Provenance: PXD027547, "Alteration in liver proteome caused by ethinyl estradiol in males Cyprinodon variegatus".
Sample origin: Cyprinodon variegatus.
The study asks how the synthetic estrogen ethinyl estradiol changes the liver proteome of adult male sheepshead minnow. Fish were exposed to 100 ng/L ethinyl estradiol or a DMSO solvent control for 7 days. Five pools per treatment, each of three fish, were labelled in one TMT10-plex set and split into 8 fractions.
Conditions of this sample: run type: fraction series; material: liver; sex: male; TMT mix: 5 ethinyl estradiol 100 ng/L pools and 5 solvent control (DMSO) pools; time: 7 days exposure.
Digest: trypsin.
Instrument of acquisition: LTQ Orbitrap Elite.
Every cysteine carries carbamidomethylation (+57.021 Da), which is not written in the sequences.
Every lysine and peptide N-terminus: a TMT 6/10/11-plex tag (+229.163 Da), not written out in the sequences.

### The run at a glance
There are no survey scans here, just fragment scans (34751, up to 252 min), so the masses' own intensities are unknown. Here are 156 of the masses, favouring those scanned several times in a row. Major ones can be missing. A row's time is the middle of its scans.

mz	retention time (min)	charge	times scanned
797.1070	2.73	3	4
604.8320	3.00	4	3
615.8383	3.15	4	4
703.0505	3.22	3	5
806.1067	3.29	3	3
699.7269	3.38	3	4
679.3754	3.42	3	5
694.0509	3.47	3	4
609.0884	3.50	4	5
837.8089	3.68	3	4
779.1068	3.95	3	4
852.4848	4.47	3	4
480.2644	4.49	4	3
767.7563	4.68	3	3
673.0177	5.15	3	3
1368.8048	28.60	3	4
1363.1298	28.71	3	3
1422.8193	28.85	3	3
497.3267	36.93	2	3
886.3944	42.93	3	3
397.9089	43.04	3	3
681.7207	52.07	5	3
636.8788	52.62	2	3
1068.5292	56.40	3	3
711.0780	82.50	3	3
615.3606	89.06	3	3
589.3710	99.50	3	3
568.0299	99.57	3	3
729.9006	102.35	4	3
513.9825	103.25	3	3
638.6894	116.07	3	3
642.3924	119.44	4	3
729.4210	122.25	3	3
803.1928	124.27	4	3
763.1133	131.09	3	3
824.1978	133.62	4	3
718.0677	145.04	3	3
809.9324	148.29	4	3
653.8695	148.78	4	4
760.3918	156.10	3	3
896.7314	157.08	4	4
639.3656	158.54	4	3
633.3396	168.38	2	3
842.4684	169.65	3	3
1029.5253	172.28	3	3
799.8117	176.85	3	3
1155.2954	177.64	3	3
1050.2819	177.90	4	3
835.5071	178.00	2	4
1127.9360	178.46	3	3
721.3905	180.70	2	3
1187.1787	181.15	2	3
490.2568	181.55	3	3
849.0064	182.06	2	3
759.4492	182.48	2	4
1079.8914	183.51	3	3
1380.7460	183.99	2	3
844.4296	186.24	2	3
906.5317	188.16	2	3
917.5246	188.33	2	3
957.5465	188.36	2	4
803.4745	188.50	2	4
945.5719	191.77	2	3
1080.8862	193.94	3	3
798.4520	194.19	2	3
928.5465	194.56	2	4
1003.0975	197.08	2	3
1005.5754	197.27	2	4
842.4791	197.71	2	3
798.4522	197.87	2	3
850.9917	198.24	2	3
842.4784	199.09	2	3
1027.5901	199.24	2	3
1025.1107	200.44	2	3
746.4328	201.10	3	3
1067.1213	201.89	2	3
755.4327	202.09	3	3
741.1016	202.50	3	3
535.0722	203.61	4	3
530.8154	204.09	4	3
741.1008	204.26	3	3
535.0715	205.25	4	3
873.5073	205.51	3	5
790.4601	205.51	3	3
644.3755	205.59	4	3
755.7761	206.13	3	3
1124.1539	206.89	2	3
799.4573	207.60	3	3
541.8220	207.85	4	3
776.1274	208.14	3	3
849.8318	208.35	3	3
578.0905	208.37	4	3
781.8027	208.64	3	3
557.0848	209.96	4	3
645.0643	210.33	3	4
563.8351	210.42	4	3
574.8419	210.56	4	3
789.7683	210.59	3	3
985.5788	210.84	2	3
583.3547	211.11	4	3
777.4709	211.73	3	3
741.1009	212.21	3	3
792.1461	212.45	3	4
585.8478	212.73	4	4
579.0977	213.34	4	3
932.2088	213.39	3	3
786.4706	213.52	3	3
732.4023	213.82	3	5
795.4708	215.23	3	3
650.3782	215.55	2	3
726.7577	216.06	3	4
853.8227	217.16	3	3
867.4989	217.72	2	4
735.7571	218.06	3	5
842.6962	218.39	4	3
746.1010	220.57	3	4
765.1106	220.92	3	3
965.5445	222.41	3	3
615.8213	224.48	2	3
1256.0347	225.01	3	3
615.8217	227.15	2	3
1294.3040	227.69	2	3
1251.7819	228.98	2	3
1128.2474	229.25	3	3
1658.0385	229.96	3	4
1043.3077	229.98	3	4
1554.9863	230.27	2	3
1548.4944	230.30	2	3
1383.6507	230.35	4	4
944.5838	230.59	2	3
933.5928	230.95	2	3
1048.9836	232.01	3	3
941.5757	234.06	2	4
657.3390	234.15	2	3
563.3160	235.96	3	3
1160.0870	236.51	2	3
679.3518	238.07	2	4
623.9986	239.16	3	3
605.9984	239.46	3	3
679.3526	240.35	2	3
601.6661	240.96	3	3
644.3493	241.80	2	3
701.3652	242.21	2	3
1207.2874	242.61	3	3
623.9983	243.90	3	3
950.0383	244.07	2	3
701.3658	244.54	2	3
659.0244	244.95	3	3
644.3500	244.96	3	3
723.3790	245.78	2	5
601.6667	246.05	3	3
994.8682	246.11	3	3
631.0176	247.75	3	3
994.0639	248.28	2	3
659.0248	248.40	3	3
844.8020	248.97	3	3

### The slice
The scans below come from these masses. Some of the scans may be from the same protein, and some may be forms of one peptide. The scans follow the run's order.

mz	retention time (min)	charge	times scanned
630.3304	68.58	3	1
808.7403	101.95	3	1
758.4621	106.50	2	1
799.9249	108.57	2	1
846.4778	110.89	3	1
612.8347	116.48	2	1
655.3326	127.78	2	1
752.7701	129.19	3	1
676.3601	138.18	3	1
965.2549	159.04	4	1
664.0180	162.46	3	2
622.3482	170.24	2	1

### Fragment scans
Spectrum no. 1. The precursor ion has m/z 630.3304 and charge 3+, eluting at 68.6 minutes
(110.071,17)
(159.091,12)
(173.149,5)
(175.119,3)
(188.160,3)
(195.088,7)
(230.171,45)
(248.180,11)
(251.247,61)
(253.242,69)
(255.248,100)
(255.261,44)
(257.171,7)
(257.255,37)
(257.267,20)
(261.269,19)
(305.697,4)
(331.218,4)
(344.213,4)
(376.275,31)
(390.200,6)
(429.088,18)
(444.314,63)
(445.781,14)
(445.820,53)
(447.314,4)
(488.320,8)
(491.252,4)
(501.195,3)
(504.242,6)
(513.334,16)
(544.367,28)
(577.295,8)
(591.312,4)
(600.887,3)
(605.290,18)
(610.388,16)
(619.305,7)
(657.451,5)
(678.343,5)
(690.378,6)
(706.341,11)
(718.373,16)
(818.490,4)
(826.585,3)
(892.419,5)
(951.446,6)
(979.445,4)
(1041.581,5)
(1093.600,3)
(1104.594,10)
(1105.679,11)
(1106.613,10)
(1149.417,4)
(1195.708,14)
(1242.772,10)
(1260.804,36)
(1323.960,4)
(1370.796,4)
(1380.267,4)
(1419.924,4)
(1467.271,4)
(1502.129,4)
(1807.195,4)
Likeliest peptide: TCQSWSAQTPHK (0.90)
Fragment matches: 110.07 is immonium H; 159.09 is immonium W; 230.17 is cleaved tag; 257.17 is y2^2+; 305.70 is y3^2+; 331.22 is b1; 376.28 is y1; 491.25 is b2; 513.33 is y2; 591.31 is a3; 610.39 is y3; 619.31 is b3; 678.34 is a4; 706.34 is b4; 892.42 is b5; 979.45 is b6

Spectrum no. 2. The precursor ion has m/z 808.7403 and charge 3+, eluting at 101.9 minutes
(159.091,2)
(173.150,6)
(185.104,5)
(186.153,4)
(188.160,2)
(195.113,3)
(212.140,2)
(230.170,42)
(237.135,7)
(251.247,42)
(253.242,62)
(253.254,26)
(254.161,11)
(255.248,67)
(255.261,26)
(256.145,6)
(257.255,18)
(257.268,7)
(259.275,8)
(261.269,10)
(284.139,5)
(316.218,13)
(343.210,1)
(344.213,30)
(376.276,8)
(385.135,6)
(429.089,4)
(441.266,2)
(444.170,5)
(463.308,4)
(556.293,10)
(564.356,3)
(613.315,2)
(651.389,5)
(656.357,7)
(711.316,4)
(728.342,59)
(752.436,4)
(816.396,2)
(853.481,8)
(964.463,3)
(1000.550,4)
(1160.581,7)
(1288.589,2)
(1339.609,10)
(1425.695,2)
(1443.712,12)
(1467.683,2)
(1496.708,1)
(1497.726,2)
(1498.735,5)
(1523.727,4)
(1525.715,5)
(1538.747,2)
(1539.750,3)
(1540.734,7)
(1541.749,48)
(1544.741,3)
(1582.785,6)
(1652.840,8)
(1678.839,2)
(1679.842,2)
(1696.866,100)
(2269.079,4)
Likeliest peptide: NPDGDPRPWCFTTSTSK (0.99)
Fragment matches: 159.09 is immonium W; 230.17 is cleaved tag; 316.22 is a1; 344.21 is b1; 376.28 is y1; 385.14 is internal PDGD; 441.27 is b2; 444.17 is internal PWC; 463.31 is y2; 556.29 is b3; 564.36 is y3; 613.32 is b4; 651.39 is y4; 711.32 is b5-NH3; 728.34 is b5; 752.44 is y5; 853.48 is y6; 964.46 is b7-NH3; 1000.55 is y7; 1160.58 is y8; 1425.70 is y10-H2O; 1443.71 is y10; 1582.79 is y11-NH3; 1679.84 is y12-NH3; 1696.87 is y12

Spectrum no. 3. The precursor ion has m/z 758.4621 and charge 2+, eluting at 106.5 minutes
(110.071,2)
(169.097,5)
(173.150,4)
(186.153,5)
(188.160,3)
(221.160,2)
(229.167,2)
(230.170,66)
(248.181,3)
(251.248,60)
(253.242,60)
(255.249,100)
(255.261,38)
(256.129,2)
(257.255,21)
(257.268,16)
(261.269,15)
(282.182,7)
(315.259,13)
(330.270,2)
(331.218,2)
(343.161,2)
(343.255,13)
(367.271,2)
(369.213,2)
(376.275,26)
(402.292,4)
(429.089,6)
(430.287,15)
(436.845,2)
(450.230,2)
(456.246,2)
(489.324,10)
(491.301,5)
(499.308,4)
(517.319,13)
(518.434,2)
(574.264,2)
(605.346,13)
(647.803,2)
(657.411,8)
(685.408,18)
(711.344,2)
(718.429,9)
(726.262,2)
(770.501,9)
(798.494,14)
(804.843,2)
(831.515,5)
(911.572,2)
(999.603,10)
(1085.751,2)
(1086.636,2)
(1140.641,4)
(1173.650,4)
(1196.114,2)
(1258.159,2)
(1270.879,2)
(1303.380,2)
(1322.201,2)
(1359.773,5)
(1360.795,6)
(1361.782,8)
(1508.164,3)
Likeliest peptide: LSSPALINDK (0.99)
Fragment matches: 230.17 is cleaved tag; 256.13 is internal SPA; 282.18 is internal PAL; 315.26 is a1; 343.16 is internal IND; 343.26 is b1; 369.21 is internal SPAL; 376.28 is y1; 402.29 is a2; 430.29 is b2; 456.25 is internal LIND; 489.32 is a3; 491.30 is y2; 499.31 is b3-H2O; 517.32 is b3; 605.35 is y3; 657.41 is a5; 685.41 is b5; 718.43 is y4; 770.50 is a6; 798.49 is b6; 831.52 is y5; 911.57 is b7; 999.60 is y7; 1086.64 is y8; 1140.64 is b9

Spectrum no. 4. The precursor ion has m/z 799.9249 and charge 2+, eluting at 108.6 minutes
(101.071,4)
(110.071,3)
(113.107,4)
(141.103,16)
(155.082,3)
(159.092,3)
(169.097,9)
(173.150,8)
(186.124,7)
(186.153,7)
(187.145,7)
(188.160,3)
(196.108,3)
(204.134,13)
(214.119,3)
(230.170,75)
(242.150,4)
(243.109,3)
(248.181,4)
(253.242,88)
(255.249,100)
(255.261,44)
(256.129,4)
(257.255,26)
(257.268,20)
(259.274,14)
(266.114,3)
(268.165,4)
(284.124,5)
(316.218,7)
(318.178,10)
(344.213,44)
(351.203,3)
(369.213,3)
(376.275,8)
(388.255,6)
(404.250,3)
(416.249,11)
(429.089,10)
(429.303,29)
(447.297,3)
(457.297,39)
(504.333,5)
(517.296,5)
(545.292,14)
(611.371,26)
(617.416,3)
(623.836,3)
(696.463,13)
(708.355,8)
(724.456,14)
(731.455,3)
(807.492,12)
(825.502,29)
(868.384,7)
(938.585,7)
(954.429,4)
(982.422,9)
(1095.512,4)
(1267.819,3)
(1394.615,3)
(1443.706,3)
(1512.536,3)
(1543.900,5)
Likeliest peptide: WEYCNLQK (0.90)
Fragment matches: 101.07 is immonium Q; 159.09 is immonium W; 230.17 is cleaved tag; 376.28 is y1; 388.26 is a1; 416.25 is b1; 504.33 is y2; 517.30 is a2; 545.29 is b2; 617.42 is y3; 708.36 is b3; 731.46 is y4; 868.38 is b4; 954.43 is a5; 982.42 is b5; 1095.51 is b6

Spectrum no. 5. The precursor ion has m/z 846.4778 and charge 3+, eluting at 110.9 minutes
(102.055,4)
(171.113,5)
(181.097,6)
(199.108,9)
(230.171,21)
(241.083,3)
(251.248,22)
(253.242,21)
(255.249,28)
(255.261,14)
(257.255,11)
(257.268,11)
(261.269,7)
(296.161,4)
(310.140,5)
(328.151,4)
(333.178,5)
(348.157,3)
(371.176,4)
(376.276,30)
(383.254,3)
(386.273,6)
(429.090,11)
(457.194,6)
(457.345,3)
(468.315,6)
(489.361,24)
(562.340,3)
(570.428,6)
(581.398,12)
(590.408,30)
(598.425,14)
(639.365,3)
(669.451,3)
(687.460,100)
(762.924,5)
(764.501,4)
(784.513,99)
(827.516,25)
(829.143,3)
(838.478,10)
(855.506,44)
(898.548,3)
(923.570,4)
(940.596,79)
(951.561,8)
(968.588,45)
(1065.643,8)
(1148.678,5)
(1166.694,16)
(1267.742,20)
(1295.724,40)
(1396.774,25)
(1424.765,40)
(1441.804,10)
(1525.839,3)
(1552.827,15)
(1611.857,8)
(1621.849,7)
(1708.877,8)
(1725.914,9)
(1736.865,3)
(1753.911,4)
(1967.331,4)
Likeliest peptide: RVLPCLPTEEQSNPPTLK (0.99)
Fragment matches: 102.06 is immonium E; 171.11 is internal PT-CO; 181.10 is internal PT-H2O; 199.11 is internal PT; 230.17 is cleaved tag; 296.16 is internal PPT; 310.14 is internal PTE-H2O; 328.15 is internal PTE; 371.18 is internal LPC; 376.28 is y1; 386.27 is b1; 457.19 is internal PTEE; 457.35 is a2; 468.32 is b2-NH3; 489.36 is y2; 570.43 is a3; 581.40 is b3-NH3; 590.41 is y3; 598.43 is b3; 639.37 is b9-H2O^2+; 669.45 is y4-H2O; 687.46 is y4; 784.51 is y5; 827.52 is a5; 838.48 is b5-NH3; 855.51 is b5; 898.55 is y6; 940.60 is a6; 951.56 is b6-NH3; 968.59 is b6; 1065.64 is b7; 1148.68 is b8-H2O; 1166.69 is b8; 1267.74 is a9; 1295.72 is b9; 1396.77 is a10; 1424.77 is b10; 1552.83 is b11; 1621.85 is b12-H2O; 1725.91 is a13; 1736.87 is b13-NH3; 1753.91 is b13

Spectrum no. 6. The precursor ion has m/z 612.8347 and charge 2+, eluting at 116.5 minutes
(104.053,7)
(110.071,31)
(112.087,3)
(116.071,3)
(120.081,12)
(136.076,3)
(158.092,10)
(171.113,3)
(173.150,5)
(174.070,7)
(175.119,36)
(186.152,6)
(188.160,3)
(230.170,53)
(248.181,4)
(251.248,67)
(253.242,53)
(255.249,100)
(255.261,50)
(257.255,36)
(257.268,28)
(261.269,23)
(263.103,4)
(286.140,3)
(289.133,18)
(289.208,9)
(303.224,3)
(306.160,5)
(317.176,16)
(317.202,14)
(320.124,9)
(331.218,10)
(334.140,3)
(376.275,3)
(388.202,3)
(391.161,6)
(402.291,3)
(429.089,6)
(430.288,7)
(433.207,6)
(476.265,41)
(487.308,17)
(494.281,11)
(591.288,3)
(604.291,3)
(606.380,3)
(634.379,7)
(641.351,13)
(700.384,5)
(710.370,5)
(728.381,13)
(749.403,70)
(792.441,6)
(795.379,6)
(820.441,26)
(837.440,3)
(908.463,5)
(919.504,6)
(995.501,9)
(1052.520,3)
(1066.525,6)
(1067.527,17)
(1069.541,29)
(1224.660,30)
Likeliest peptide: SLGFDAVMR (0.99)
Fragment matches: 104.05 is immonium M; 112.09 is immonium R-NH3; 120.08 is immonium F; 158.09 is y1-NH3; 175.12 is y1; 230.17 is cleaved tag; 286.14 is internal DAV; 289.13 is y2-NH3; 289.21 is a1; 306.16 is y2; 317.20 is b1; 320.12 is internal GFD; 334.14 is internal FDA; 388.20 is y3-NH3; 391.16 is internal GFDA; 402.29 is a2; 430.29 is b2; 433.21 is internal LGFD; 476.27 is y4; 487.31 is b3; 591.29 is y5; 606.38 is a4; 634.38 is b4; 749.40 is b5; 792.44 is a6; 795.38 is y7; 820.44 is b6; 908.46 is y8; 919.50 is b7; 1224.66 is prec

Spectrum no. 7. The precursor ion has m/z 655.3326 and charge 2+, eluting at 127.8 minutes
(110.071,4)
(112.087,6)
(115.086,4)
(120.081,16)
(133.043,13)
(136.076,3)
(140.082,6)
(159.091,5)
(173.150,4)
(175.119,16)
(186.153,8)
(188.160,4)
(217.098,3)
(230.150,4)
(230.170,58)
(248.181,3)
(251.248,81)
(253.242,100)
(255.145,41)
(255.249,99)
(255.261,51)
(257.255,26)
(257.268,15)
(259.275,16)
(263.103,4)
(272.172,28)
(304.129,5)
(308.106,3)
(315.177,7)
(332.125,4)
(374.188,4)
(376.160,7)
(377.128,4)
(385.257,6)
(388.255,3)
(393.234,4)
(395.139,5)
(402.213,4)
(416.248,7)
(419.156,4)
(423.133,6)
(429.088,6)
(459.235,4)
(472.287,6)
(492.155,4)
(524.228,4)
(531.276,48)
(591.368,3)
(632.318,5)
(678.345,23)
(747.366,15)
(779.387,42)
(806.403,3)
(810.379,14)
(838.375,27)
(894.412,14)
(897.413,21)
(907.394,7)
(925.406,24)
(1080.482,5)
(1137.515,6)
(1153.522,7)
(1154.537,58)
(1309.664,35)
Likeliest peptide: WDFCSIPR (0.99)
Fragment matches: 112.09 is immonium R-NH3; 120.08 is immonium F; 133.04 is immonium C(cam); 159.09 is immonium W; 175.12 is y1; 230.17 is cleaved tag; 255.15 is y2-NH3; 272.17 is y2; 377.13 is internal FCS-H2O; 385.26 is y3; 388.26 is a1; 395.14 is internal FCS; 416.25 is b1; 423.13 is internal DFC; 472.29 is y4; 531.28 is b2; 632.32 is y5; 678.35 is b3; 779.39 is y6; 810.38 is a4; 838.38 is b4; 894.41 is y7; 897.41 is a5; 907.39 is b5-H2O; 925.41 is b5

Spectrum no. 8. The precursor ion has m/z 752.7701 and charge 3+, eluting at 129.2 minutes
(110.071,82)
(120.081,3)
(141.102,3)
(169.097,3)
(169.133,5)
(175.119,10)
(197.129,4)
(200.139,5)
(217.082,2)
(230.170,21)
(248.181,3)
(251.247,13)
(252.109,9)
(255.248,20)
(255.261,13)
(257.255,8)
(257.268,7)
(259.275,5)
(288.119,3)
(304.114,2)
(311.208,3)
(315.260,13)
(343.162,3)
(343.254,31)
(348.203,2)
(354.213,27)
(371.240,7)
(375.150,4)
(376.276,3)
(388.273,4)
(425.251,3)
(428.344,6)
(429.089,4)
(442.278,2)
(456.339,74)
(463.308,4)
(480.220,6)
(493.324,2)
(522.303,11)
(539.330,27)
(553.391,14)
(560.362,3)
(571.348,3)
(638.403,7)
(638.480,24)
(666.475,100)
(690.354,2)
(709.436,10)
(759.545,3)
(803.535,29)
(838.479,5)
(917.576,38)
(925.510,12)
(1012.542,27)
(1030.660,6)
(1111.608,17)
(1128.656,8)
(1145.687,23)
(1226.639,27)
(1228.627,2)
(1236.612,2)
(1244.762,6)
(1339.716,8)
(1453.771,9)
Likeliest peptide: LIPLHNIDVSSEAVPAPVR (0.99)
Fragment matches: 110.07 is immonium H; 141.10 is internal PA-CO; 169.10 is internal PA; 169.13 is internal VP-CO; 175.12 is y1; 197.13 is internal VP; 217.08 is internal SE; 230.17 is cleaved tag; 252.11 is internal HN; 288.12 is internal SEA; 304.11 is internal SSE; 315.26 is a1; 343.16 is internal NID; 343.25 is b1; 348.20 is internal PLH; 354.21 is y3-NH3; 371.24 is y3; 375.15 is internal SSEA; 425.25 is y4-NH3; 428.34 is a2; 442.28 is y4; 456.34 is b2; 480.22 is internal HNID; 522.30 is y5-NH3; 539.33 is y5; 553.39 is b3; 638.40 is y6; 638.48 is a4; 666.48 is b4; 690.35 is internal PLHNID; 709.44 is y7; 803.54 is b5; 838.48 is y8; 917.58 is b6; 925.51 is y9; 1012.54 is y10; 1030.66 is b7; 1111.61 is y11; 1128.66 is b8-NH3; 1145.69 is b8; 1226.64 is y12; 1244.76 is b9; 1339.72 is y13; 1453.77 is y14

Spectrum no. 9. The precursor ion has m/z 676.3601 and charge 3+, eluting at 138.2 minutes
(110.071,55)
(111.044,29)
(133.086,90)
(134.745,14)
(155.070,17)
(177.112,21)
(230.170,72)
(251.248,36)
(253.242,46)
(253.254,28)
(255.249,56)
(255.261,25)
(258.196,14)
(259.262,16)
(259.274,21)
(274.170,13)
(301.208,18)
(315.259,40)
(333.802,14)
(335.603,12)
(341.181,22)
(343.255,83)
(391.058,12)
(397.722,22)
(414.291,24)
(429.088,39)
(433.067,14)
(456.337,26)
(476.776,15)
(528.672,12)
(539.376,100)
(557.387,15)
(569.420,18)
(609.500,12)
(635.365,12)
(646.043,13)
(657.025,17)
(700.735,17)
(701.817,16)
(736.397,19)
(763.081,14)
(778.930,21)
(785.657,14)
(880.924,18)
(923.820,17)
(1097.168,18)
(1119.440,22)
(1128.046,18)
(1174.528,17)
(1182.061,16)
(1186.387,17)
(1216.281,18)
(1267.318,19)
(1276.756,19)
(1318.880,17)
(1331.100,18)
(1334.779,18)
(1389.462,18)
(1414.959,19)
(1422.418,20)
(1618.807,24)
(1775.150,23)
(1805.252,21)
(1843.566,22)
Likeliest peptide: no confident match

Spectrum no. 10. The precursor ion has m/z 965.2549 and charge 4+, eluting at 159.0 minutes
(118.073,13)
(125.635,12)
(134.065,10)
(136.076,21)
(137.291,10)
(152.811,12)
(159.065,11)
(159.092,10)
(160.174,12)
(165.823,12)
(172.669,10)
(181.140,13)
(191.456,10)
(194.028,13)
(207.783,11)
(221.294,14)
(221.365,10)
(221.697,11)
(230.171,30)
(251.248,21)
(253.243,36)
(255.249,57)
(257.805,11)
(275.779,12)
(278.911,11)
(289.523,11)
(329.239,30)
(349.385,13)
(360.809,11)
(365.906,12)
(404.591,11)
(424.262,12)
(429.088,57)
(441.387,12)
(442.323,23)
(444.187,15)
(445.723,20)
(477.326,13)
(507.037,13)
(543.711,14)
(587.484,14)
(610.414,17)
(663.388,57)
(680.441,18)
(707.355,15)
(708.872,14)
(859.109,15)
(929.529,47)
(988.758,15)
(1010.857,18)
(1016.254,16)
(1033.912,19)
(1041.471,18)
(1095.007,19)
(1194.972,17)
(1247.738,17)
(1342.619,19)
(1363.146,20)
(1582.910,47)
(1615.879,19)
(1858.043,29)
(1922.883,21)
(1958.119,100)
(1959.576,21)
Likeliest peptide: VIPACLPEKDYIVPSGTECYVTGWGETK at M+1 (0.55)
Fragment matches: 136.08 is immonium Y; 159.09 is immonium W; 230.17 is cleaved tag; 329.24 is b1; 442.32 is b2; 477.33 is y2; 610.41 is b4; 663.39 is y4; 929.53 is b12^2+; 1858.04 is b12

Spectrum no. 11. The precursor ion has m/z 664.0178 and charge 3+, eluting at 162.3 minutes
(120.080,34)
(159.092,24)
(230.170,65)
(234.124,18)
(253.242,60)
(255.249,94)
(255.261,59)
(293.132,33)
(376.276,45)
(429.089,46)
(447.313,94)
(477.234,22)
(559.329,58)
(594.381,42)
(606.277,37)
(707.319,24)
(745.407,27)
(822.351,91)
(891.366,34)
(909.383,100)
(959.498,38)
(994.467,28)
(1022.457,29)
Likeliest peptide: SCETDSLINFFAK (0.99)
Fragment matches: 120.08 is immonium F; 230.17 is cleaved tag; 376.28 is y1; 447.31 is y2; 477.23 is b2; 594.38 is y3; 606.28 is b3; 707.32 is b4; 822.35 is b5; 891.37 is b6-H2O; 909.38 is b6; 994.47 is a7; 1022.46 is b7

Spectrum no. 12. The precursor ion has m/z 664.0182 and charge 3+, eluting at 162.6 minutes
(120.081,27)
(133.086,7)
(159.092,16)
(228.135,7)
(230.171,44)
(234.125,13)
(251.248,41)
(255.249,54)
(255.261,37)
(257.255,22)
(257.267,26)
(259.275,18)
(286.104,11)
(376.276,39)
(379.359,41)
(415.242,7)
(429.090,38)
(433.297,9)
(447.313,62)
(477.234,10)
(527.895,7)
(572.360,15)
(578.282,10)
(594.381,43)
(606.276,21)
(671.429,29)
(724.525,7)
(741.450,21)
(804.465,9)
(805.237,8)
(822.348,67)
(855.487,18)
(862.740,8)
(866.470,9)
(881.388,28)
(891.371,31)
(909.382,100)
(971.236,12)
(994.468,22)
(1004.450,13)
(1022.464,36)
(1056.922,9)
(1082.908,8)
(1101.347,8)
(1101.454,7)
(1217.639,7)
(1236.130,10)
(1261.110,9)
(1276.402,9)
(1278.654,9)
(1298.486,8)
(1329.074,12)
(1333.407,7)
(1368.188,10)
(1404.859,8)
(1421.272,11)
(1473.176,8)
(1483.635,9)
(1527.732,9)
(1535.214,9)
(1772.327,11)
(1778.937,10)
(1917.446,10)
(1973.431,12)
Same precursor as scan 11 and at about the same time. Recurring here: scan 11's b2, b3, b5, b6, b7, y1, y2 and y3.
Likeliest peptide: SCETDSLINFFAK (0.99)
Fragment matches: 120.08 is immonium F; 230.17 is cleaved tag; 376.28 is y1; 447.31 is y2; 477.23 is b2; 578.28 is a3; 594.38 is y3; 606.28 is b3; 741.45 is y4; 822.35 is b5; 855.49 is y5; 881.39 is a6; 891.37 is b6-H2O; 909.38 is b6; 994.47 is a7; 1004.45 is b7-H2O; 1022.46 is b7

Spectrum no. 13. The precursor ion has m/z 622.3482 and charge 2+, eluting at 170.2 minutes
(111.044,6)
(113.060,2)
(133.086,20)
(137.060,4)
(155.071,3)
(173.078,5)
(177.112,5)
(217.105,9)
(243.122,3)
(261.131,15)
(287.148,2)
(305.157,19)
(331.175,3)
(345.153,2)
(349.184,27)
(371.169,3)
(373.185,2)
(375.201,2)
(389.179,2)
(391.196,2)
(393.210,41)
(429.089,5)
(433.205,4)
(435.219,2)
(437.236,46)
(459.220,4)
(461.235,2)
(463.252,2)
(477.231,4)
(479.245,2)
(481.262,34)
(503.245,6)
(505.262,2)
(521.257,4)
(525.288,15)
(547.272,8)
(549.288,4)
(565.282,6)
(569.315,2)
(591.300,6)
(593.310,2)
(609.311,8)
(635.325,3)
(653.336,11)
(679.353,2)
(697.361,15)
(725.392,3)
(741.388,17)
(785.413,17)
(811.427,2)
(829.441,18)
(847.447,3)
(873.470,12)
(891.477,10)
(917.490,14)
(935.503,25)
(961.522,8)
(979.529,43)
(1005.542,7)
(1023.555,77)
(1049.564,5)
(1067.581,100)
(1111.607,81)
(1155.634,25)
Likeliest peptide: no peptide assigned

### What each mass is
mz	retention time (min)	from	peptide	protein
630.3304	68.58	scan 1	TCQSWSAQTPHK	Plasminogen (A0A3Q2D697)
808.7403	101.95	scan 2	NPDGDPRPWCFTTSTSK	Plasminogen (A0A3Q2D697)
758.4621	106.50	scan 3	LSSPALINDK	Plasminogen (A0A3Q2D697)
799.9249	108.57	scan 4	WEYCNLQK	Plasminogen (A0A3Q2D697)
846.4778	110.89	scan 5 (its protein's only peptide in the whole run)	RVLPCLPTEEQSNPPTLK	FAS-associated factor 2 (A0A3Q2E4P8) (rests on one peptide)
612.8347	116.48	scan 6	SLGFDAVMR	SEC24 homolog D, COPII coat complex component (A0A3Q2GRL7)
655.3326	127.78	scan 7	WDFCSIPR	Plasminogen (A0A3Q2D697)
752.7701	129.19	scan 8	LIPLHNIDVSSEAVPAPVR	SEC24 homolog D, COPII coat complex component (A0A3Q2GRL7)
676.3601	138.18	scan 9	unlabelled	-
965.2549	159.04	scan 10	VIPACLPEKDYIVPSGTECYVTGWGETK at M+1 (uncertain)	Plasminogen (A0A3Q2D697), if the peptide is right
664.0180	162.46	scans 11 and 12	SCETDSLINFFAK	SEC24 homolog D, COPII coat complex component (A0A3Q2GRL7)
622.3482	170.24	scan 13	unlabelled	-

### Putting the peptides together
- Scans 1, 2, 3, 4 and 7: 5 peptides of Plasminogen (A0A3Q2D697). These scans cover residues 236-252, 254-261, 295-306, 439-446 and 660-669 of its 799 residues. Scan 10 may belong here too.
- Scans 6, 8, 11 and 12: 3 peptides of SEC24 homolog D, COPII coat complex component (A0A3Q2GRL7). These scans cover residues 769-777, 864-876 and 974-992 of its 1118 residues.